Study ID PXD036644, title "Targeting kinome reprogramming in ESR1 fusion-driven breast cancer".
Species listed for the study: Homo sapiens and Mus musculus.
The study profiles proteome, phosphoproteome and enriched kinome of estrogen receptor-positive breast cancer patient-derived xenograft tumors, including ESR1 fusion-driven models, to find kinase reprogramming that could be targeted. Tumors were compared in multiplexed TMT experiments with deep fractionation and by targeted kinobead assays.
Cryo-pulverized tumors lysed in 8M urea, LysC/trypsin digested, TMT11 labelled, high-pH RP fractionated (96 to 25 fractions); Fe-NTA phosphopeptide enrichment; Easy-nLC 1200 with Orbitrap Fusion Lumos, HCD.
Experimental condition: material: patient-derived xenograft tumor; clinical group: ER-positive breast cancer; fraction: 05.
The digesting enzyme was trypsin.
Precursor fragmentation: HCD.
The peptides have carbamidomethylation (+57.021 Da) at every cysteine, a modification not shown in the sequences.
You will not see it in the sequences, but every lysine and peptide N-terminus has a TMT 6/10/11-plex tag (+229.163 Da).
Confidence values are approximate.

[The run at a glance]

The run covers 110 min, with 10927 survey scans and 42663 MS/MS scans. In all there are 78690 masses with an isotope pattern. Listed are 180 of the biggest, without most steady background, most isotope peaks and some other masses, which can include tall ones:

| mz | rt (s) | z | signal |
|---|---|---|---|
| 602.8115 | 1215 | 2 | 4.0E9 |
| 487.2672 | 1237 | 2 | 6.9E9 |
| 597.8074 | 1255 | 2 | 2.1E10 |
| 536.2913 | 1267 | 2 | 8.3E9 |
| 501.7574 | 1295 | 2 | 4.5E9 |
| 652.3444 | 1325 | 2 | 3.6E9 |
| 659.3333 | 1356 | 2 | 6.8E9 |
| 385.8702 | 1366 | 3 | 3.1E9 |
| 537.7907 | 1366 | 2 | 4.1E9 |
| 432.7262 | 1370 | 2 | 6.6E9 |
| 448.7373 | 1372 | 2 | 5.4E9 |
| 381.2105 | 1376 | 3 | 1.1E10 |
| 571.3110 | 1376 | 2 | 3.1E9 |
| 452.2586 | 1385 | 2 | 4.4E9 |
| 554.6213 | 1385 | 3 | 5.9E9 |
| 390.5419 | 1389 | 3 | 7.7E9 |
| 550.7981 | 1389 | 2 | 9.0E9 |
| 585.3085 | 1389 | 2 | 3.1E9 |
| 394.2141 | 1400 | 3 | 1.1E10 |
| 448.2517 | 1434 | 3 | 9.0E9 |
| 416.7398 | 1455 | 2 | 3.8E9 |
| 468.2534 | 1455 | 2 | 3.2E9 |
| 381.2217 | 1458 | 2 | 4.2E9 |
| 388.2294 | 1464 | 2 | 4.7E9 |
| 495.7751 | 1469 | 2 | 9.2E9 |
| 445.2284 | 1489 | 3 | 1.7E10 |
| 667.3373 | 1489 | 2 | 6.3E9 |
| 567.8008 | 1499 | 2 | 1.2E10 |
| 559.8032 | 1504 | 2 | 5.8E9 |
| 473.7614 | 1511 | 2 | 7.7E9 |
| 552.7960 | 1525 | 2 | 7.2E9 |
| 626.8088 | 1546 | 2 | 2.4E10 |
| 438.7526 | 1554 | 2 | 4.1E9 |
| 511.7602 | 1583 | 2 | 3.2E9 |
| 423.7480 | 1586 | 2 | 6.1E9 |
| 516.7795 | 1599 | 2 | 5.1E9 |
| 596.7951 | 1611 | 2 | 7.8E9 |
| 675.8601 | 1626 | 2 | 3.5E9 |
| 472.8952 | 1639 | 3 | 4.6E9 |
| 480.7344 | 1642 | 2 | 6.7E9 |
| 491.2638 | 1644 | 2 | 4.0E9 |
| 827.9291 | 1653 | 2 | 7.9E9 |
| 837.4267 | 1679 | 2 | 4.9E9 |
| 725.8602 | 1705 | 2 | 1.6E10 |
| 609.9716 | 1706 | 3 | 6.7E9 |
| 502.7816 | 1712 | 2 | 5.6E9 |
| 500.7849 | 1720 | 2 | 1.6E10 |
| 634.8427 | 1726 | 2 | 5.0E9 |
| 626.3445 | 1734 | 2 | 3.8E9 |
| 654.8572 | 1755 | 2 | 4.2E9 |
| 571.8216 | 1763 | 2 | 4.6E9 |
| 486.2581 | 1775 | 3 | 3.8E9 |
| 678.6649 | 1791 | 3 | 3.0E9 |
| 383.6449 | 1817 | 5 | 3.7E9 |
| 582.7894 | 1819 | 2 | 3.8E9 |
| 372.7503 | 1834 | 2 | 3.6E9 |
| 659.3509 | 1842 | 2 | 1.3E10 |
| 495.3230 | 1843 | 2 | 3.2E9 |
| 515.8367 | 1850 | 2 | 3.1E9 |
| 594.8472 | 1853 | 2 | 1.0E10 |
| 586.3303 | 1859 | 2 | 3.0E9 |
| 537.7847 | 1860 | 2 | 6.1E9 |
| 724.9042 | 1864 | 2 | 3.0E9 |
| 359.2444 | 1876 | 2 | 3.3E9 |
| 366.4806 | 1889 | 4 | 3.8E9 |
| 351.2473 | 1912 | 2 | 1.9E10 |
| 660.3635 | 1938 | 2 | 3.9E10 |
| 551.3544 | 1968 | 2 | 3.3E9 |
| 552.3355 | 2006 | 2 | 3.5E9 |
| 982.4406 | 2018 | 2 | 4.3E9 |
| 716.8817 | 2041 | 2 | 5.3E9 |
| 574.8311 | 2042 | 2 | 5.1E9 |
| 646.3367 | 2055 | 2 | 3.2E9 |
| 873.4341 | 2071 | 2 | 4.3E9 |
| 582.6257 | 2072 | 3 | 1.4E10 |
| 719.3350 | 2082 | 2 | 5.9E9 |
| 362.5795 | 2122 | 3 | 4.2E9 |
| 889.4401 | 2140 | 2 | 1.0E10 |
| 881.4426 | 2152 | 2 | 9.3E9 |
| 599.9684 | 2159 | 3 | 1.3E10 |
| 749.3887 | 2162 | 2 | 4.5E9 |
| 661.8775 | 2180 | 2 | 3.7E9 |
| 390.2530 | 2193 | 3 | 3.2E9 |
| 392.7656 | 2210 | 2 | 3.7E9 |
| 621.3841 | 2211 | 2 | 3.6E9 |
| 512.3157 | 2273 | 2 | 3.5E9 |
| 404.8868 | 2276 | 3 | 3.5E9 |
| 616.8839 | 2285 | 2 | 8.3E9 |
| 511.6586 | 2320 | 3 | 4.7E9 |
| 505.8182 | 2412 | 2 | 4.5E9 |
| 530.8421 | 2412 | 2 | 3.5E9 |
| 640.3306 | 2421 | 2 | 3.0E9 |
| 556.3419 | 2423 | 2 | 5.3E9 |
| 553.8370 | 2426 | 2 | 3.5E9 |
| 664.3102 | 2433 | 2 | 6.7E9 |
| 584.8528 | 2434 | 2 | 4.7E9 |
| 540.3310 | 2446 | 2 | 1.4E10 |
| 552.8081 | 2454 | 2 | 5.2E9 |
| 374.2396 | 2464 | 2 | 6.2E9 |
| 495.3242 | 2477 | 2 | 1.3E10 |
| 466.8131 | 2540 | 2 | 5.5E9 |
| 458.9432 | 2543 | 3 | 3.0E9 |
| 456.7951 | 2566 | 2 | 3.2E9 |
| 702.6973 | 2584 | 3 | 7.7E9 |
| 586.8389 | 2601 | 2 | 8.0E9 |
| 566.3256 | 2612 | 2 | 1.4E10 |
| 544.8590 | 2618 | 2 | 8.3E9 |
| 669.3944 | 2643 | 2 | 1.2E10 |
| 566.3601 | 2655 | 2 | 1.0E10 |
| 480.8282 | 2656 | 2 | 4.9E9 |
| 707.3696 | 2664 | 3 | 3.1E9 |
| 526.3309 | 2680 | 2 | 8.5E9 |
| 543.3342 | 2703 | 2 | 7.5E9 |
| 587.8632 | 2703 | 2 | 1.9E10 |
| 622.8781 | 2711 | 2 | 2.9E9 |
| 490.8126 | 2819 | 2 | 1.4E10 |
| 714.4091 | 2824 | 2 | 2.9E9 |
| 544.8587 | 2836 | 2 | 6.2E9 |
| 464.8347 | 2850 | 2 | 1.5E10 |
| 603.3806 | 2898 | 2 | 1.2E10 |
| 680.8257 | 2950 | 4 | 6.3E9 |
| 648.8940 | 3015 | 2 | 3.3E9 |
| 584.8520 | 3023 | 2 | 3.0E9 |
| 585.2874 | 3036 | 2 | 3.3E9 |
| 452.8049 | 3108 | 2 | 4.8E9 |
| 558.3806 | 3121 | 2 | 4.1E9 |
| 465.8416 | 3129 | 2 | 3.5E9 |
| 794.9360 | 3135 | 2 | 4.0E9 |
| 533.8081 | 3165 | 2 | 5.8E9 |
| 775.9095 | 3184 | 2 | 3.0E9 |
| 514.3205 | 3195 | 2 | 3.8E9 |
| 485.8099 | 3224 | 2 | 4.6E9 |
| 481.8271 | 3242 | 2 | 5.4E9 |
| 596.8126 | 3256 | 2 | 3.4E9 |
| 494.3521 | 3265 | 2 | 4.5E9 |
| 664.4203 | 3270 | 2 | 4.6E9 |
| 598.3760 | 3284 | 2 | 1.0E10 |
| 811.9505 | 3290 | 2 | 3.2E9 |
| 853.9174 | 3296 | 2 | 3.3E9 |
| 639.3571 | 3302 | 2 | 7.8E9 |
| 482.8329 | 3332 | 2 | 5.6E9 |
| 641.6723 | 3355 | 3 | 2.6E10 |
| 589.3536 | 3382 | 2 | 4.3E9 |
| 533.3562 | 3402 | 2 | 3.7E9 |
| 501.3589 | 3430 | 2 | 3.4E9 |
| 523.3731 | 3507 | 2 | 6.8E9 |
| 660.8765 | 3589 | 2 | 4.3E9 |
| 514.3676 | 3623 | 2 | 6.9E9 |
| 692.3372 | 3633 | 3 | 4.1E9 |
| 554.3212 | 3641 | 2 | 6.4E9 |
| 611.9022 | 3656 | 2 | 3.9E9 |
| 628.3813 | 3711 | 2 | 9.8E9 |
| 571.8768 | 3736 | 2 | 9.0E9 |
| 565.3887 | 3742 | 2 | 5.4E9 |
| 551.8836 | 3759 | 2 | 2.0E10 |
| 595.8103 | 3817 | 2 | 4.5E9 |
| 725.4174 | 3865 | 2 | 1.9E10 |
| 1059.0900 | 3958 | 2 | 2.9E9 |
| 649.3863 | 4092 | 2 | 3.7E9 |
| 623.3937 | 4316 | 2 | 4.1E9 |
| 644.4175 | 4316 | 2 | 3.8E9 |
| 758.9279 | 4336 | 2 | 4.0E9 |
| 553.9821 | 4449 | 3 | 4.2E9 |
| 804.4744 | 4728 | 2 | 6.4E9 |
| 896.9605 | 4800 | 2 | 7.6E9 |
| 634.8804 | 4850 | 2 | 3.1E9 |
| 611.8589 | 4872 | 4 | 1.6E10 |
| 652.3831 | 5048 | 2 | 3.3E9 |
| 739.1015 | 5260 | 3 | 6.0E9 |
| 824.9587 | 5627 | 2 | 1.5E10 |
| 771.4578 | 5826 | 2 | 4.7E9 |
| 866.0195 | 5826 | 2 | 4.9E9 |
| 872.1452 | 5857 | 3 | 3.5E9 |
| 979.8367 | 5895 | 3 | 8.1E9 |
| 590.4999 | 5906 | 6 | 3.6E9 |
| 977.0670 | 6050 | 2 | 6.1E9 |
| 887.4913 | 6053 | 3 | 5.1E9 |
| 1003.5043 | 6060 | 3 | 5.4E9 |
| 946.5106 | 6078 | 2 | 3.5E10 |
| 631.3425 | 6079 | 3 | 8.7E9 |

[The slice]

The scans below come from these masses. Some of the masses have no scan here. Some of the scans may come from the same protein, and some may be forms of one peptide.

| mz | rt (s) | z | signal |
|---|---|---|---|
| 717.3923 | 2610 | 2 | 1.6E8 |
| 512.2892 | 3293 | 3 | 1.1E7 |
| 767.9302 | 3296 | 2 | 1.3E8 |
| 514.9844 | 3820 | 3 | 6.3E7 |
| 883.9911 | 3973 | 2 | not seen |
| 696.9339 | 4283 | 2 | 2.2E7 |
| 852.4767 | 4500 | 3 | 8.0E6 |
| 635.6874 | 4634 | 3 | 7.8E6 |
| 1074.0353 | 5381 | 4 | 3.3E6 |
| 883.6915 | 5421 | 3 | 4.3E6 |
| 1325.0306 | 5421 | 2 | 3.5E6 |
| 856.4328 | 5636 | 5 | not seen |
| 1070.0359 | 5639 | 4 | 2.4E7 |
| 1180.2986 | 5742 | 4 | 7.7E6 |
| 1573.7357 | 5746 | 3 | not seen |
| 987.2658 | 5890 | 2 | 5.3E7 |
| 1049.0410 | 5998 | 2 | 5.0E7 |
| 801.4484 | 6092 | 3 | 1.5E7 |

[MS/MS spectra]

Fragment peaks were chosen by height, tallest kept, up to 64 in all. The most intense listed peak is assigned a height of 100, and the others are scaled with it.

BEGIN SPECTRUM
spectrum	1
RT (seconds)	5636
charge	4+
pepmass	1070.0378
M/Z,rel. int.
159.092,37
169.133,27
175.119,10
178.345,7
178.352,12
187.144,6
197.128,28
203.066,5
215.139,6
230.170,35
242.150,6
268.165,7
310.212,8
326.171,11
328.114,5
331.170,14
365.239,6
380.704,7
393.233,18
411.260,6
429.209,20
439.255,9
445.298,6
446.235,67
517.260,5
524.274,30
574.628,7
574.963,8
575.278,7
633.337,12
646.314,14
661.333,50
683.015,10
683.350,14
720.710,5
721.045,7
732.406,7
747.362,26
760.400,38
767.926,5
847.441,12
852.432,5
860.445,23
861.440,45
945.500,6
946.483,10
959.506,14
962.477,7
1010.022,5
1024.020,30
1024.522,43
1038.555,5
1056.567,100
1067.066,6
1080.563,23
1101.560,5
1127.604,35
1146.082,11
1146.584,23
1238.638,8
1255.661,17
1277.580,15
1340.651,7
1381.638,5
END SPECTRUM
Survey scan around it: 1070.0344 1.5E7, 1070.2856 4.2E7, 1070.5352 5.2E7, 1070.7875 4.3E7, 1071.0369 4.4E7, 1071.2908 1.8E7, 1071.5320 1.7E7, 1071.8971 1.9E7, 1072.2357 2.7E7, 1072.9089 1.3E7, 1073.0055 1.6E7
Explained peaks:
y10	1056.567
y4	446.235
b3	661.333
b10++	861.440
b13++ M+1	1024.522
b4	760.400
imm. W	159.092
whole tag	230.170
y11	1127.604
b13++	1024.020
b2	524.274
internal PV	197.128
internal PV-CO	169.133
y7	747.362
y8	860.445
b15++ M+1	1146.584
b14++	1080.563
y4-NH3	429.209
b1	393.233
y12	1255.661
b8	1277.580
y9	959.506
b13+++ M+1	683.350
b3++	331.170
y6	646.314
a3	633.337
internal PVE	326.171
b15++	1146.082
b5	946.483
b13+++	683.015
y1	175.119
internal PVEL	439.255
y12-NH3	1238.638
b10+++ M+1	574.963
internal PVL	310.212
b14+++ M+1	721.045
a4	732.406
b10+++	574.628
b4++	380.704
y5	575.278
internal APV	268.165
a1	365.239
internal TL	215.139
internal SK	445.298
internal TL-CO	187.144
internal LQ	242.150
internal PVLT	411.260
b10-H2O++	852.432
b6++	517.260
b14+++	720.710
internal DS	203.066
y10-H2O	1038.555
Match: YMHVWSEDSKPVELMWSDETLQAPVLTAEPSSR (confidence 99%)

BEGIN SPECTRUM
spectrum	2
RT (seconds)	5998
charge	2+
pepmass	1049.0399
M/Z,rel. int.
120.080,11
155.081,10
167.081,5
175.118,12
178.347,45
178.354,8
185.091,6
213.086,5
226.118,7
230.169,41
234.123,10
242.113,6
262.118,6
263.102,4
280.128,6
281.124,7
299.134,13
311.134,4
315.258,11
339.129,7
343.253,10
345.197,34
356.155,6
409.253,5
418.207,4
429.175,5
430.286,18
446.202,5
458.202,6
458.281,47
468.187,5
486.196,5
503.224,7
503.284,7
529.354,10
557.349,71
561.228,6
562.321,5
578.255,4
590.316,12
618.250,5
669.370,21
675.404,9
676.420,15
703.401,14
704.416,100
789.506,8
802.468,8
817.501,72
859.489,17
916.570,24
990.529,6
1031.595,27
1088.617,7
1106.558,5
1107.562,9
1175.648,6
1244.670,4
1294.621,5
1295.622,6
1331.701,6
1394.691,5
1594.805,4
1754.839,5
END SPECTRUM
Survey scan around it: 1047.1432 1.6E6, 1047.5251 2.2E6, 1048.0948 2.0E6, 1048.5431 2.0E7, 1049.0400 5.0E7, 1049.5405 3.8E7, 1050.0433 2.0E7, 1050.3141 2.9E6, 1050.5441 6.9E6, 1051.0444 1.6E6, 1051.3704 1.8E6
Explained peaks:
whole tag	230.169
y5	669.370
b6	859.489
b4	703.401
y1	175.118
b3	590.316
imm. F	120.080
a1	315.258
b1	343.253
a4	675.404
b5	802.468
b2	503.284
b7	990.529
a3	562.321
y14	1594.805
Match: ICSLVGMPQ[+0.9840]PDFSFLR (confidence 70%) / ICSLVGMPQPDFSFLR via the M+1 peak (confidence 25%)
A deamidated peptide is hard to tell from a heavier isotope of the unmodified one.

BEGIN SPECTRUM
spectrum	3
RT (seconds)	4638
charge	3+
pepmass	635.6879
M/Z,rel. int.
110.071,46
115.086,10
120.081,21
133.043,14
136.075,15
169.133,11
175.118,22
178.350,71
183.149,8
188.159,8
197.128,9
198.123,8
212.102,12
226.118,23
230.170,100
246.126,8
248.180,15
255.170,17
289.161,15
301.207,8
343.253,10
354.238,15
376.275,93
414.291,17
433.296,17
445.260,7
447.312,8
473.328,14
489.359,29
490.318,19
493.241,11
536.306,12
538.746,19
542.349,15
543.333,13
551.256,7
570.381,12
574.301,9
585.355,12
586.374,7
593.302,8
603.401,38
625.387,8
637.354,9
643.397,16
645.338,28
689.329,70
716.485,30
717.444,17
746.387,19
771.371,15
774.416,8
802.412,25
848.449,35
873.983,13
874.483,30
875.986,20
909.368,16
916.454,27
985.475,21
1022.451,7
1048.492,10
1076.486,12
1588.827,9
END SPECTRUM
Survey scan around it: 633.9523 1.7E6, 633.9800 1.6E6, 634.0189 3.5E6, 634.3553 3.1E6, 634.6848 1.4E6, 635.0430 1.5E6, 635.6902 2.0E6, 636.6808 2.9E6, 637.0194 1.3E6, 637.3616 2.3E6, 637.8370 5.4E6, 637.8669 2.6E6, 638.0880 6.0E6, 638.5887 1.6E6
Explained peaks:
whole tag	230.170
y1	376.275
b4	689.329
y3	603.401
y4	716.485
y2	489.359
b6	916.454
b5	802.412
imm. C(cam)	133.043
b7	1076.486
a7	1048.492
b3	574.301
a5	774.416
y3-NH3	586.374
b2	445.260
Match: SQEDLNCIINLK (confidence 99%)

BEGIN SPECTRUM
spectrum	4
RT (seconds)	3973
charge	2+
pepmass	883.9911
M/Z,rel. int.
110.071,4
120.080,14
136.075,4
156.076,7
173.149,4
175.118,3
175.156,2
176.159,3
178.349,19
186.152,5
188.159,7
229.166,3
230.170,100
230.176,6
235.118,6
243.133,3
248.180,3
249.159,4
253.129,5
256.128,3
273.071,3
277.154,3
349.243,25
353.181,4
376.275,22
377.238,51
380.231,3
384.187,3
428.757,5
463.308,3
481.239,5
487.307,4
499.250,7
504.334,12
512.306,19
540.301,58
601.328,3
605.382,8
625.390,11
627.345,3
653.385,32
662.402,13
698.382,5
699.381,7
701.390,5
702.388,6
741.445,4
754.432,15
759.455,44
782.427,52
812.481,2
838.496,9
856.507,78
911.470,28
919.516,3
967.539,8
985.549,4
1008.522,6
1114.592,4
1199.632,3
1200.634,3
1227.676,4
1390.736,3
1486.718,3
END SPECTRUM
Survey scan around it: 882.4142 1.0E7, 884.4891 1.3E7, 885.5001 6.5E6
Explained peaks:
whole tag	230.170
y6	856.507
b2	540.301
b4	782.427
b1	377.238
y5	759.455
b3	653.385
b5	911.470
a1	349.243
y1	376.275
a2	512.306
a4	754.432
imm. F	120.080
y4	662.402
y2	504.334
a3	625.390
y6-H2O	838.496
y3	605.382
y7-H2O	967.539
b6	1008.522
y6++	428.757
internal PPGTQ	481.239
y7	985.549
y2-NH3	487.307
imm. Y	136.075
y5-H2O	741.445
y8	1114.592
internal PPGT	353.181
internal YL-CO	249.159
y9	1227.676
internal PGTQ	384.187
y5++	380.231
internal YL	277.154
internal LE	243.133
y10	1390.736
internal PGT	256.128
Match: FYLEEPPGTQK (confidence 60%) / FYIEEPPGTQK (confidence 40%)
I/L variants: identical fragment masses.

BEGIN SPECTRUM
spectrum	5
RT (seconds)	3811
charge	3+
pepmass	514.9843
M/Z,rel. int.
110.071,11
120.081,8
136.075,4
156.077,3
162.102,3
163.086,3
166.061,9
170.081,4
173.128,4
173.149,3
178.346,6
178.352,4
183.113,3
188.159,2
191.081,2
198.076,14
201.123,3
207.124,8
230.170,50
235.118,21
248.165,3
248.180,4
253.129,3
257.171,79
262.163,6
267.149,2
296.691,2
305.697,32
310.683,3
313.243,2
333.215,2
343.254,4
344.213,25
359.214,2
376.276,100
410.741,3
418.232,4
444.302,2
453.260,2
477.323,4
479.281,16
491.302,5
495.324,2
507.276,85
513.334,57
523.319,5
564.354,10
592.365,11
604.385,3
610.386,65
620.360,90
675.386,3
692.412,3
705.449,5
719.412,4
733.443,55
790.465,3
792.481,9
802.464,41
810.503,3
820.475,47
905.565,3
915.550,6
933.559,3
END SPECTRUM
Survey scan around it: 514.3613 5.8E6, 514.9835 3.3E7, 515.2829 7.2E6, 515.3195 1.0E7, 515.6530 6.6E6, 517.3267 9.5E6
Explained peaks:
y1	376.276
b3	620.360
b2	507.276
y2++	257.171
y3	610.386
y2	513.334
b4	733.443
whole tag	230.170
b5	820.475
b5-H2O	802.464
y3++	305.697
b1	344.213
internal PH	235.118
a2	479.281
imm. H	110.071
a3	592.365
a5	792.481
internal PH-CO	207.124
b6-H2O	915.550
a4	705.449
imm. Y	136.075
internal LS-CO	173.128
a6	905.565
b6	933.559
y5	810.503
internal LS-H2O	183.113
internal LS	201.123
y2-H2O	495.324
Match: NYLLSLPHK (confidence 99%)

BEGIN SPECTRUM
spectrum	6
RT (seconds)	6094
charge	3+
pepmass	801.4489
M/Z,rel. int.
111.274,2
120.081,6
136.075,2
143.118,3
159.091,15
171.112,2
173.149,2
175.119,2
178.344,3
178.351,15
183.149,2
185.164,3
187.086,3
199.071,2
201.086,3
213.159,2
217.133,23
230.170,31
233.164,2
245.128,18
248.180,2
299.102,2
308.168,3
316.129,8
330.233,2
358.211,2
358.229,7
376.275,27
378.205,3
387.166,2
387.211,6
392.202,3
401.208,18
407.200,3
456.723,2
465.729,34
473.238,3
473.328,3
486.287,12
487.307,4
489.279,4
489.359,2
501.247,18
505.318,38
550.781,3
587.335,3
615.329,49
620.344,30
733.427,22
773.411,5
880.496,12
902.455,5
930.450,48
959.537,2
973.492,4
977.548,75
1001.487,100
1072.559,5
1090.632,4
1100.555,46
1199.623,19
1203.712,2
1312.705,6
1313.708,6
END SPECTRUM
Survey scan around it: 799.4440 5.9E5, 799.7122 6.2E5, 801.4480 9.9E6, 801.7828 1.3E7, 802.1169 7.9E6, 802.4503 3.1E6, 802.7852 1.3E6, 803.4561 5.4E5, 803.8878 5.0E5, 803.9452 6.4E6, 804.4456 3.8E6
Explained peaks:
b6	1001.487
y6	977.548
b3	615.329
b5	930.450
b7	1100.555
y2	505.318
whole tag	230.170
y3	620.344
y1	376.275
internal PF-CO	217.133
y4	733.427
b8	1199.623
internal PF	245.128
imm. W	159.091
y5	880.496
b2	486.287
internal EW	316.129
b1	358.229
b9 M+1	1313.708
imm. F	120.081
b9	1312.705
a7	1072.559
a5	902.455
y7	1090.632
y2-H2O	487.307
a6	973.492
y6++	489.279
a3	587.335
internal PFID	473.238
internal EA	201.086
internal AV-CO	143.118
internal VL-CO	185.164
internal VL	213.159
y6-H2O	959.537
y4-H2O++	358.211
internal WEA	387.166
internal AV	171.112
y8	1203.712
a1	330.233
Match: QQEWEAVVLIPFIDEK (confidence 99%)

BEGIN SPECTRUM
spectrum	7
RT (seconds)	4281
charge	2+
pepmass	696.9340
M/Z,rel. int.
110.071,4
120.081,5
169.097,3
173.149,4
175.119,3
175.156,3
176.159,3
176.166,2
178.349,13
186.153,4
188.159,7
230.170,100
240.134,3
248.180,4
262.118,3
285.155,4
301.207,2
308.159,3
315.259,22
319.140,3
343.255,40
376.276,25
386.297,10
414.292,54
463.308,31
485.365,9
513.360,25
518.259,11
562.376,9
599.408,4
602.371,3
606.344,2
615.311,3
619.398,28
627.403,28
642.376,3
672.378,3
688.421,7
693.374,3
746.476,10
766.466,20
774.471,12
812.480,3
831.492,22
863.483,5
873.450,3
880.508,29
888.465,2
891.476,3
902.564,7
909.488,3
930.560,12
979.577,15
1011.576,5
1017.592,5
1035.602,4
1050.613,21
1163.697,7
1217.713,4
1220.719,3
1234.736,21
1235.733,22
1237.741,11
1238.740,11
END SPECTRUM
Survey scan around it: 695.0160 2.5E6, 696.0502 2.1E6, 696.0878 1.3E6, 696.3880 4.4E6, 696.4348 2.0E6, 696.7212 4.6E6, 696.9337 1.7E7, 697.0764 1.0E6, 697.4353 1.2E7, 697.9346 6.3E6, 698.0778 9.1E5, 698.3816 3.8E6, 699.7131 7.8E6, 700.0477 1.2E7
Explained peaks:
whole tag	230.170
b2	414.292
b1	343.255
y2	463.308
y6	880.508
b4	627.403
y4	619.398
y1	376.276
b3	513.360
a1	315.259
b6	831.492
y8	1050.613
y5	766.466
y7	979.577
b5	774.471
b7	930.560
a5	746.476
a2	386.297
y3	562.376
a3	485.365
a7	902.564
p-NH3++	688.421
b8	1017.592
imm. F	120.081
y6-NH3	863.483
a4	599.408
internal AVN	285.155
internal NF	262.118
y4-NH3	602.371
internal NFG	319.140
Match: LAVNFGVSK (confidence 99%)

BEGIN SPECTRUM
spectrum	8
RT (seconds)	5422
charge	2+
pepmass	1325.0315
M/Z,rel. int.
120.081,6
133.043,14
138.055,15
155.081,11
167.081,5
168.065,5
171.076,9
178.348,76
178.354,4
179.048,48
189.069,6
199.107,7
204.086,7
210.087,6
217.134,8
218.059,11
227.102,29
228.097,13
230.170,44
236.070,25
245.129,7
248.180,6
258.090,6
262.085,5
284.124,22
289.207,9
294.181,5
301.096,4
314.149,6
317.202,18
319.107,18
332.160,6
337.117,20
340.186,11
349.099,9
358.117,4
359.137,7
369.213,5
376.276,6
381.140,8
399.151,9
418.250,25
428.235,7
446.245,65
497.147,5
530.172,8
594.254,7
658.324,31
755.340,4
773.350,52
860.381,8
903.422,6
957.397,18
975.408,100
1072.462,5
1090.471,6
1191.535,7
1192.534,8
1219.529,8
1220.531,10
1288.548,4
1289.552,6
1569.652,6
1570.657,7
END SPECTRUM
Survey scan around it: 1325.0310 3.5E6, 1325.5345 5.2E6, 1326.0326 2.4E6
Explained peaks:
b7	975.408
b2	446.245
b5	773.350
y1	179.048
whole tag	230.170
b4	658.324
internal EP	227.102
y2	236.070
a2	418.250
internal GPE	284.124
y3	337.117
b1	317.202
b7-H2O	957.397
y3-H2O	319.107
imm. C(cam)	133.043
internal GP	155.081
y2-H2O	218.059
internal PEI	340.186
b9 M+1	1220.531
internal DGPE	399.151
a1	289.207
internal MGC	349.099
internal PDDSD	530.172
internal PF-CO	217.134
b6	860.381
b9	1219.529
a9 M+1	1192.534
a9	1191.535
b2-H2O	428.235
internal PFSFD	594.254
internal EP-CO	199.107
internal PF	245.129
internal MG	189.069
internal PFS	332.160
b10-H2O M+1	1289.552
internal PFS-H2O	314.149
imm. F	120.081
b8	1072.462
internal CT	262.085
y4	497.147
b10-H2O	1288.548
b5-H2O	755.340
Match: SEPDDSDPFSFDGPEIMGCTGC (confidence 99%)

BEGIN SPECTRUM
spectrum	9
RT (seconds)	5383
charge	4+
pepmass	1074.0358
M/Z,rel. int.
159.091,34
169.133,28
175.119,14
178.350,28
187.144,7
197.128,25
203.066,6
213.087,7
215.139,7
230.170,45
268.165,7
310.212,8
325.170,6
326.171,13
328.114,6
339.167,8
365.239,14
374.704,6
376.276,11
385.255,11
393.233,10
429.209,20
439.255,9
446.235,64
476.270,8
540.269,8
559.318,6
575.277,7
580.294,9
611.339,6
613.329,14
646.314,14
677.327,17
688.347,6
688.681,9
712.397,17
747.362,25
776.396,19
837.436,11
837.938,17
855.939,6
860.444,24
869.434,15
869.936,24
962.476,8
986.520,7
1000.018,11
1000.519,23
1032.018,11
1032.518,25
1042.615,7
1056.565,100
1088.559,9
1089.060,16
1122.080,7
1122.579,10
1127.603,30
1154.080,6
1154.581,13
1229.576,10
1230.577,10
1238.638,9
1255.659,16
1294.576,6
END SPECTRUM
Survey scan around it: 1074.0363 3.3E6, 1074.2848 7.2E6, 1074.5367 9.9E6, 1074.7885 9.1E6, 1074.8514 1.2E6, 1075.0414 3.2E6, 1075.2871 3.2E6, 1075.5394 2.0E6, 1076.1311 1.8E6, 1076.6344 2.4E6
Against scan 1, the neutral mass is about 15.99 Da heavier. Recurring here: that scan's y4, y5, y6, y7, y8, y10, y11 and y12. Moved by the same mass, divided by the ion's charge: scan 1's b2 to 540.269, b3 to 677.327, b3++ to 339.167, b4 to 776.396, b5 to 962.476.
Explained peaks:
y10	1056.565
y4	446.235
whole tag	230.170
imm. W	159.091
y11	1127.603
internal PV-CO	169.133
y7	747.362
internal PV	197.128
b13++ M+1	1032.518
y8	860.444
b10++ M+1	869.936
y4-NH3	429.209
b4	776.396
b3	677.327
b4-CH4SO	712.397
y12	1255.659
b14++ M+1	1089.060
b10++	869.434
y1	175.119
y6	646.314
b3-CH4SO	613.329
a1	365.239
b15++ M+1	1154.581
internal PVE	326.171
b13++	1032.018
b8-CH4SO M+1	1230.577
b1	393.233
b8-CH4SO	1229.576
y12-NH3	1238.638
b14++	1088.559
internal PVEL	439.255
b13+++ M+1	688.681
b2	540.269
b2-CH4SO	476.270
internal PVL	310.212
b3++	339.167
b5	962.476
internal TL-CO	187.144
internal APV	268.165
y5	575.277
internal TL	215.139
internal DS	203.066
internal PVLTAE	611.339
b13+++	688.347
b15++	1154.080
Match: YM[+15.9949]HVWSEDSKPVELMWSDETLQAPVLTAEPSSR (confidence 99%)

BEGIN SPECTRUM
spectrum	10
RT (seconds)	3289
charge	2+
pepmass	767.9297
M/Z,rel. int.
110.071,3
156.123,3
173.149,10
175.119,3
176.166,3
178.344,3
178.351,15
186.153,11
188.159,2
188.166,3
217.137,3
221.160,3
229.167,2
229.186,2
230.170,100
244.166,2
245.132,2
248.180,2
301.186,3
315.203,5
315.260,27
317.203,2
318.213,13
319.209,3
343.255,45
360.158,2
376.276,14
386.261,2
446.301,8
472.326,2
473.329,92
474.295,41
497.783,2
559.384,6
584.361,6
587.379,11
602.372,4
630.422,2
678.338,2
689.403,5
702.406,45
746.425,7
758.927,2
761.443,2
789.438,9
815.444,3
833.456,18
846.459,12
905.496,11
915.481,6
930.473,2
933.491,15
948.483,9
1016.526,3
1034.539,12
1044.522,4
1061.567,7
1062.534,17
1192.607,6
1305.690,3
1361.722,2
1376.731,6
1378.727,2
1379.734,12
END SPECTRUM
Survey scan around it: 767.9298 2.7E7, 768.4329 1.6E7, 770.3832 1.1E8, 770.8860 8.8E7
Explained peaks:
whole tag	230.170
y2	473.329
b4	702.406
b1	343.255
b2	474.295
a1	315.260
y6	833.456
b8	1062.534
b7	933.491
y1	376.276
b6	846.459
a8	1034.539
b3	587.379
a7	905.496
b5	789.438
y7	948.483
a2	446.301
y5	746.425
y8	1061.567
y9	1192.607
b7-H2O	915.481
y3-H2O	584.361
a3	559.384
y4	689.403
b8-H2O	1044.522
y3	602.372
internal ML-CO	217.137
y6-H2O	815.444
internal MLD	360.158
internal ML	245.132
a5	761.443
p-H2O++	758.927
y7-H2O	930.473
Match: LMLDSGSEPK (confidence 99%)

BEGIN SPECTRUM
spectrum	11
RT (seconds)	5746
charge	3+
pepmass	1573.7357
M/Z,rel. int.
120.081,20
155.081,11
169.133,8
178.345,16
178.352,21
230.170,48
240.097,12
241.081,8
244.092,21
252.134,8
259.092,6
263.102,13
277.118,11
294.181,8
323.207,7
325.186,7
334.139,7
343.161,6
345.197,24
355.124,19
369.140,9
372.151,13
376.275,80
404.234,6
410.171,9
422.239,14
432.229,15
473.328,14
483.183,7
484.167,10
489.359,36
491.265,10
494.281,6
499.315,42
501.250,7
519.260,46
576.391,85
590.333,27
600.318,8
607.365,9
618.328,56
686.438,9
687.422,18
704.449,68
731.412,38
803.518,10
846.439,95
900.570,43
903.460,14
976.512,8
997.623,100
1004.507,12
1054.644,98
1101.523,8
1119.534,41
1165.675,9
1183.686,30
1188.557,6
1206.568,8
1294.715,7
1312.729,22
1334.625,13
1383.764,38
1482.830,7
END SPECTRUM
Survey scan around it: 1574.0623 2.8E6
Explained peaks:
y7	997.623
y8	1054.644
b6	846.439
y3	576.391
y1	376.275
y4	704.449
b4	618.328
whole tag	230.170
b3	519.260
y6	900.570
y7++	499.315
b9	1119.534
b5	731.412
y11	1383.764
y2	489.359
y9	1183.686
a4	590.333
b1	345.197
y10	1312.729
internal QD	244.092
imm. F	120.081
y4-NH3	687.422
b2	432.229
b7	903.460
internal PPVQ	422.239
b11	1334.625
internal QDQ	372.151
internal FD	263.102
b8	1004.507
internal GP	155.081
internal FE	277.118
a3	491.265
y5	803.518
y9-H2O	1165.675
y4-H2O	686.438
internal FDF	410.171
internal EE-H2O	241.081
b9-H2O	1101.523
b10	1206.568
internal GPP	252.134
internal PPV	294.181
a8	976.512
b4-H2O	600.318
b3-H2O	501.250
y10-H2O	1294.715
internal PVQ	325.186
internal AFD	334.139
y12	1482.830
internal EE	259.092
a2	404.234
internal DQV	343.161
b10-H2O	1188.557
Match: DSSVLDGTDSQTGNDEEAFDFFEEQDQVAEEGPPVQSLK via the M+1 peak (confidence 90%) / DSSVLDGTDSQTGN[+0.9840]DEEAFDFFEEQDQVAEEGPPVQSLK (confidence 5%)
A deamidated peptide is hard to tell from a heavier isotope of the unmodified one.

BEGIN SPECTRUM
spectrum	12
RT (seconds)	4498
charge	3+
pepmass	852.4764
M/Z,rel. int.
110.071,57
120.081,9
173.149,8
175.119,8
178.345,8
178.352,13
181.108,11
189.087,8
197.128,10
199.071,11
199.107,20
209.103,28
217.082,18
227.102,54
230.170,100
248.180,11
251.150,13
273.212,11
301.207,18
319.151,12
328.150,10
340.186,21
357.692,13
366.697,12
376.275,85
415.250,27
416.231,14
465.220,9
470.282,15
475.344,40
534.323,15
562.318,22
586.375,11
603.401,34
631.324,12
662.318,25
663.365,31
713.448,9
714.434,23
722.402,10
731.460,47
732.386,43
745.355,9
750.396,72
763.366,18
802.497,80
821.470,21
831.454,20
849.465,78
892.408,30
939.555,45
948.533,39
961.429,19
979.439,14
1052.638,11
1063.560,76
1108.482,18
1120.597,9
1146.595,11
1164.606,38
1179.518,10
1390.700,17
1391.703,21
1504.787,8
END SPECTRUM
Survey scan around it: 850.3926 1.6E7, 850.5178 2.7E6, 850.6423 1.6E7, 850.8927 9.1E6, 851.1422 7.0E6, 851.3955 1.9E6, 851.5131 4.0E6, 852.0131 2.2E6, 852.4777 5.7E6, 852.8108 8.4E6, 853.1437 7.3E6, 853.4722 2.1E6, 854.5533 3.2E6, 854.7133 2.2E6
Explained peaks:
whole tag	230.170
y1	376.275
y5	802.497
b6	849.465
b8	1063.560
b5	750.396
imm. H	110.071
internal PE	227.102
y4	731.460
y6	939.555
b5-H2O	732.386
y2	475.344
b7	948.533
b9	1164.606
y3	603.401
b4	663.365
internal HA	209.103
b2	415.250
y4-NH3	714.434
b3	562.318
a6	821.470
internal PEI	340.186
b11 M+1	1391.703
b6-H2O	831.454
internal TP	199.107
b1	301.207
internal DT	217.082
b11	1390.700
y6++	470.282
a3	534.323
internal IH	251.150
a1	273.212
y7	1052.638
internal DT-H2O	199.071
internal HA-CO	181.108
b9-H2O	1146.595
y3-NH3	586.375
a5	722.402
internal TPE	328.150
y4-H2O	713.448
imm. F	120.081
internal HAQQ	465.220
internal TS	189.087
Match: ANFTSVVDTPEIIHAQQVK (confidence 99%)

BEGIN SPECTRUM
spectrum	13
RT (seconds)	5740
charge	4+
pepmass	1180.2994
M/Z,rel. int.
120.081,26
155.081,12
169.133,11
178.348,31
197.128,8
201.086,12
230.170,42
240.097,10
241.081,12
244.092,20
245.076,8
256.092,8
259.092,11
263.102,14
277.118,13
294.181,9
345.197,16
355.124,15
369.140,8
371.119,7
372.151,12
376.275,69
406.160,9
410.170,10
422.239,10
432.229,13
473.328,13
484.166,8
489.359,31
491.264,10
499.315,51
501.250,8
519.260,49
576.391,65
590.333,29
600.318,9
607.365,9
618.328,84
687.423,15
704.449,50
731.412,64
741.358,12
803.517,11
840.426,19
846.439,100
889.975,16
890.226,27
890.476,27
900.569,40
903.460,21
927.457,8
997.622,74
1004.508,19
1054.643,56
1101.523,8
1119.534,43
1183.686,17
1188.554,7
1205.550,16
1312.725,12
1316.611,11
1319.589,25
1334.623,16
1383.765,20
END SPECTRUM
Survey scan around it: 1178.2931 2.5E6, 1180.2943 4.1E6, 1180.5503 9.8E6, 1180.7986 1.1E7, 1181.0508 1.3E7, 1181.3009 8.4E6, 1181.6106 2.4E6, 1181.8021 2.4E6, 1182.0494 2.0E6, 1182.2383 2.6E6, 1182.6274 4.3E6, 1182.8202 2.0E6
Explained peaks:
b6	846.439
b4	618.328
y7	997.622
y1	376.275
y3	576.391
b5	731.412
y8	1054.643
y7++	499.315
y4	704.449
b3	519.260
b9	1119.534
whole tag	230.170
y6	900.569
y2	489.359
a4	590.333
imm. F	120.081
b7	903.460
y11	1383.765
internal QD	244.092
b8	1004.508
y9	1183.686
b1	345.197
b11	1334.623
y4-NH3	687.423
internal FD	263.102
b2	432.229
internal FE	277.118
y10	1312.725
internal GP	155.081
internal QDQ	372.151
internal EA	201.086
internal EE-H2O	241.081
internal EE	259.092
y5	803.517
internal PV-CO	169.133
b11-H2O	1316.611
internal PPVQ	422.239
a3	491.264
internal FDF	410.170
b4-H2O	600.318
internal PPV	294.181
internal FEE	406.160
internal PV	197.128
internal DE	245.076
b9-H2O	1101.523
b3-H2O	501.250
b10-H2O	1188.554
Match: DSSVLDGTDSQTGNDEEAFDFFEEQDQVAEEGPPVQSLK (confidence 99%)

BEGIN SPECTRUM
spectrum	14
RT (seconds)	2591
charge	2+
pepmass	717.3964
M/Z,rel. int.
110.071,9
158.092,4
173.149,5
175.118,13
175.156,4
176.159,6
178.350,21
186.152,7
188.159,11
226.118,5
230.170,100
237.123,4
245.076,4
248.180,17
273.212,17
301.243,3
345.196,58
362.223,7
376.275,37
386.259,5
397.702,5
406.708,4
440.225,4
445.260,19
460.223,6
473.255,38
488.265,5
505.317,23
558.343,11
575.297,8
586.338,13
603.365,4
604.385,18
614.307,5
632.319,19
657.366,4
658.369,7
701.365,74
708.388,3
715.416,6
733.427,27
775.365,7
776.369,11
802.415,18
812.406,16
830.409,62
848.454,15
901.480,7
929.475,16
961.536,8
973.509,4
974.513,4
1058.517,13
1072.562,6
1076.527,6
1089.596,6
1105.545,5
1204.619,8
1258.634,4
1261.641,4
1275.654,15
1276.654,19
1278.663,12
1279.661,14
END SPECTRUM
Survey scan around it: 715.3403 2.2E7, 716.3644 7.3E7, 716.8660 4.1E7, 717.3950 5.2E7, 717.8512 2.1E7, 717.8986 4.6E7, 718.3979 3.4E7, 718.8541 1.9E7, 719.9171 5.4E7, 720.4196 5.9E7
Explained peaks:
whole tag	230.170
b4	701.365
b5	830.409
b1	345.196
b2	473.255
y1	376.275
y4	733.427
y2	505.317
a2	445.260
y3	604.385
a5	802.415
b6	929.475
y5	848.454
b7	1058.517
b3	586.338
a3	558.343
y6	961.536
a6	901.480
y7-NH3	1072.562
y7	1089.596
y4-H2O	715.416
internal DE	245.076
p-H2O++	708.388
Match: DQLDEVEK (confidence 99%)

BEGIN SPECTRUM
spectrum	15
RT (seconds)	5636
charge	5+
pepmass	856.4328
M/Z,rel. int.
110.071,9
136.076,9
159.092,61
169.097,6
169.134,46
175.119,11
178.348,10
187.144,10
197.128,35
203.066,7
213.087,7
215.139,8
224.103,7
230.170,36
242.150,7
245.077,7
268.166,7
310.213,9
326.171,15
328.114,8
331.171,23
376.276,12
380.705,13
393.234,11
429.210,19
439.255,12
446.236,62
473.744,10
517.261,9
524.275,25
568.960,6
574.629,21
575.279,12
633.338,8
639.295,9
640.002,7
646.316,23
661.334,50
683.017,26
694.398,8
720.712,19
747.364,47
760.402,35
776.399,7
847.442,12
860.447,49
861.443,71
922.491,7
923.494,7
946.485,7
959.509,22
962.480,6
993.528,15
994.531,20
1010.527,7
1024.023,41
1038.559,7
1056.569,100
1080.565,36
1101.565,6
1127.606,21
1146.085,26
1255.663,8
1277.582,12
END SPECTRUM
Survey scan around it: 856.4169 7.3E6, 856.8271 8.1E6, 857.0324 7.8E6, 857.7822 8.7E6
Explained peaks:
y10	1056.569
b10++	861.443
y4	446.236
imm. W	159.092
b3	661.334
y8	860.447
y7	747.364
internal PV-CO	169.134
b13++	1024.023
b14++	1080.565
whole tag	230.170
b4	760.402
internal PV	197.128
b13+++	683.017
b15++	1146.085
b2	524.275
y6	646.316
b3++	331.171
y9	959.509
b10+++	574.629
y11	1127.606
y4-NH3	429.210
b14+++	720.712
internal PVE	326.171
b4++	380.705
internal PVEL	439.255
y5	575.279
b8	1277.582
b1	393.234
y1	175.119
internal TL-CO	187.144
b5++	473.744
b6++	517.261
internal PVL	310.213
imm. Y	136.076
b8++	639.295
imm. H	110.071
y12	1255.663
a3	633.338
internal TL	215.139
b5	946.485
internal DS	203.066
internal LQ	242.150
internal ED	245.077
y10-H2O	1038.559
internal APV	268.166
b12+++	640.002
internal AP	169.097
Match: YMHVWSEDSKPVELMWSDETLQAPVLTAEPSSR via the M+1 peak (confidence 99%)

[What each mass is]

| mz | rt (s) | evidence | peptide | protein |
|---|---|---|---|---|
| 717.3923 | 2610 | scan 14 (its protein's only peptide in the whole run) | DQLDEVEK | ITSN1 (rests on one peptide) |
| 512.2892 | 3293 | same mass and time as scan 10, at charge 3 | LMLDSGSEPK | A1bg |
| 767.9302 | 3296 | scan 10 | LMLDSGSEPK | A1bg |
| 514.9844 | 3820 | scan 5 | NYLLSLPHK | MAPK1 |
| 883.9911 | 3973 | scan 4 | FYLEEPPGTQK (I or L uncertain) | XRN1 |
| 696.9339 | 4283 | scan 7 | LAVNFGVSK | XRN1 |
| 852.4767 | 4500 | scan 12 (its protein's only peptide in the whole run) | ANFTSVVDTPEIIHAQQVK | Neb (rests on one peptide) |
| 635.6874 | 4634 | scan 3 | SQEDLNCIINLK | MAPK1 |
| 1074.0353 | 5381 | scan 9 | YM[+15.9949]HVWSEDSKPVELMWSDETLQAPVLTAEPSSR | A1bg |
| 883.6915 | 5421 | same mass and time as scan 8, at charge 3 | SEPDDSDPFSFDGPEIMGCTGC | Nap1l1 |
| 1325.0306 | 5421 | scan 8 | SEPDDSDPFSFDGPEIMGCTGC | Nap1l1 |
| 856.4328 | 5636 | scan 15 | YMHVWSEDSKPVELMWSDETLQAPVLTAEPSSR via the M+1 peak | A1bg |
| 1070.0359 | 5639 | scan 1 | YMHVWSEDSKPVELMWSDETLQAPVLTAEPSSR | A1bg |
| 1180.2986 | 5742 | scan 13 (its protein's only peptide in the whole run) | DSSVLDGTDSQTGNDEEAFDFFEEQDQVAEEGPPVQSLK | HS1BP3 (rests on one peptide) |
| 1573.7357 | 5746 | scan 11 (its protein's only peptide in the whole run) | DSSVLDGTDSQTGNDEEAFDFFEEQDQVAEEGPPVQSLK via the M+1 peak | HS1BP3 (rests on one peptide) |
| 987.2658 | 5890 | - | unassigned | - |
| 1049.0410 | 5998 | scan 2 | ICSLVGMPQ[+0.9840]PDFSFLR (uncertain) | XRN1 |
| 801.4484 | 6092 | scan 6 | QQEWEAVVLIPFIDEK | XRN1 |

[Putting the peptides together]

- Scans 1, 9, 10 and 15: 2 peptides of Alpha-1B-glycoprotein (A1bg, Q19LI2, Mus musculus). These scans cover residues 21-30 and 299-331 of its 512 residues.
- Scans 2, 4, 6 and 7: 4 peptides of 5'-3' exoribonuclease 1 (XRN1, Q8IZH2). These scans cover residues 557-572, 737-747, 1449-1464 and 1695-1703 of its 1706 residues.
- Scans 3 and 5: 2 peptides of Mitogen-activated protein kinase 1 (MAPK1, P28482). These scans cover residues 248-259 and 262-270 of its 360 residues.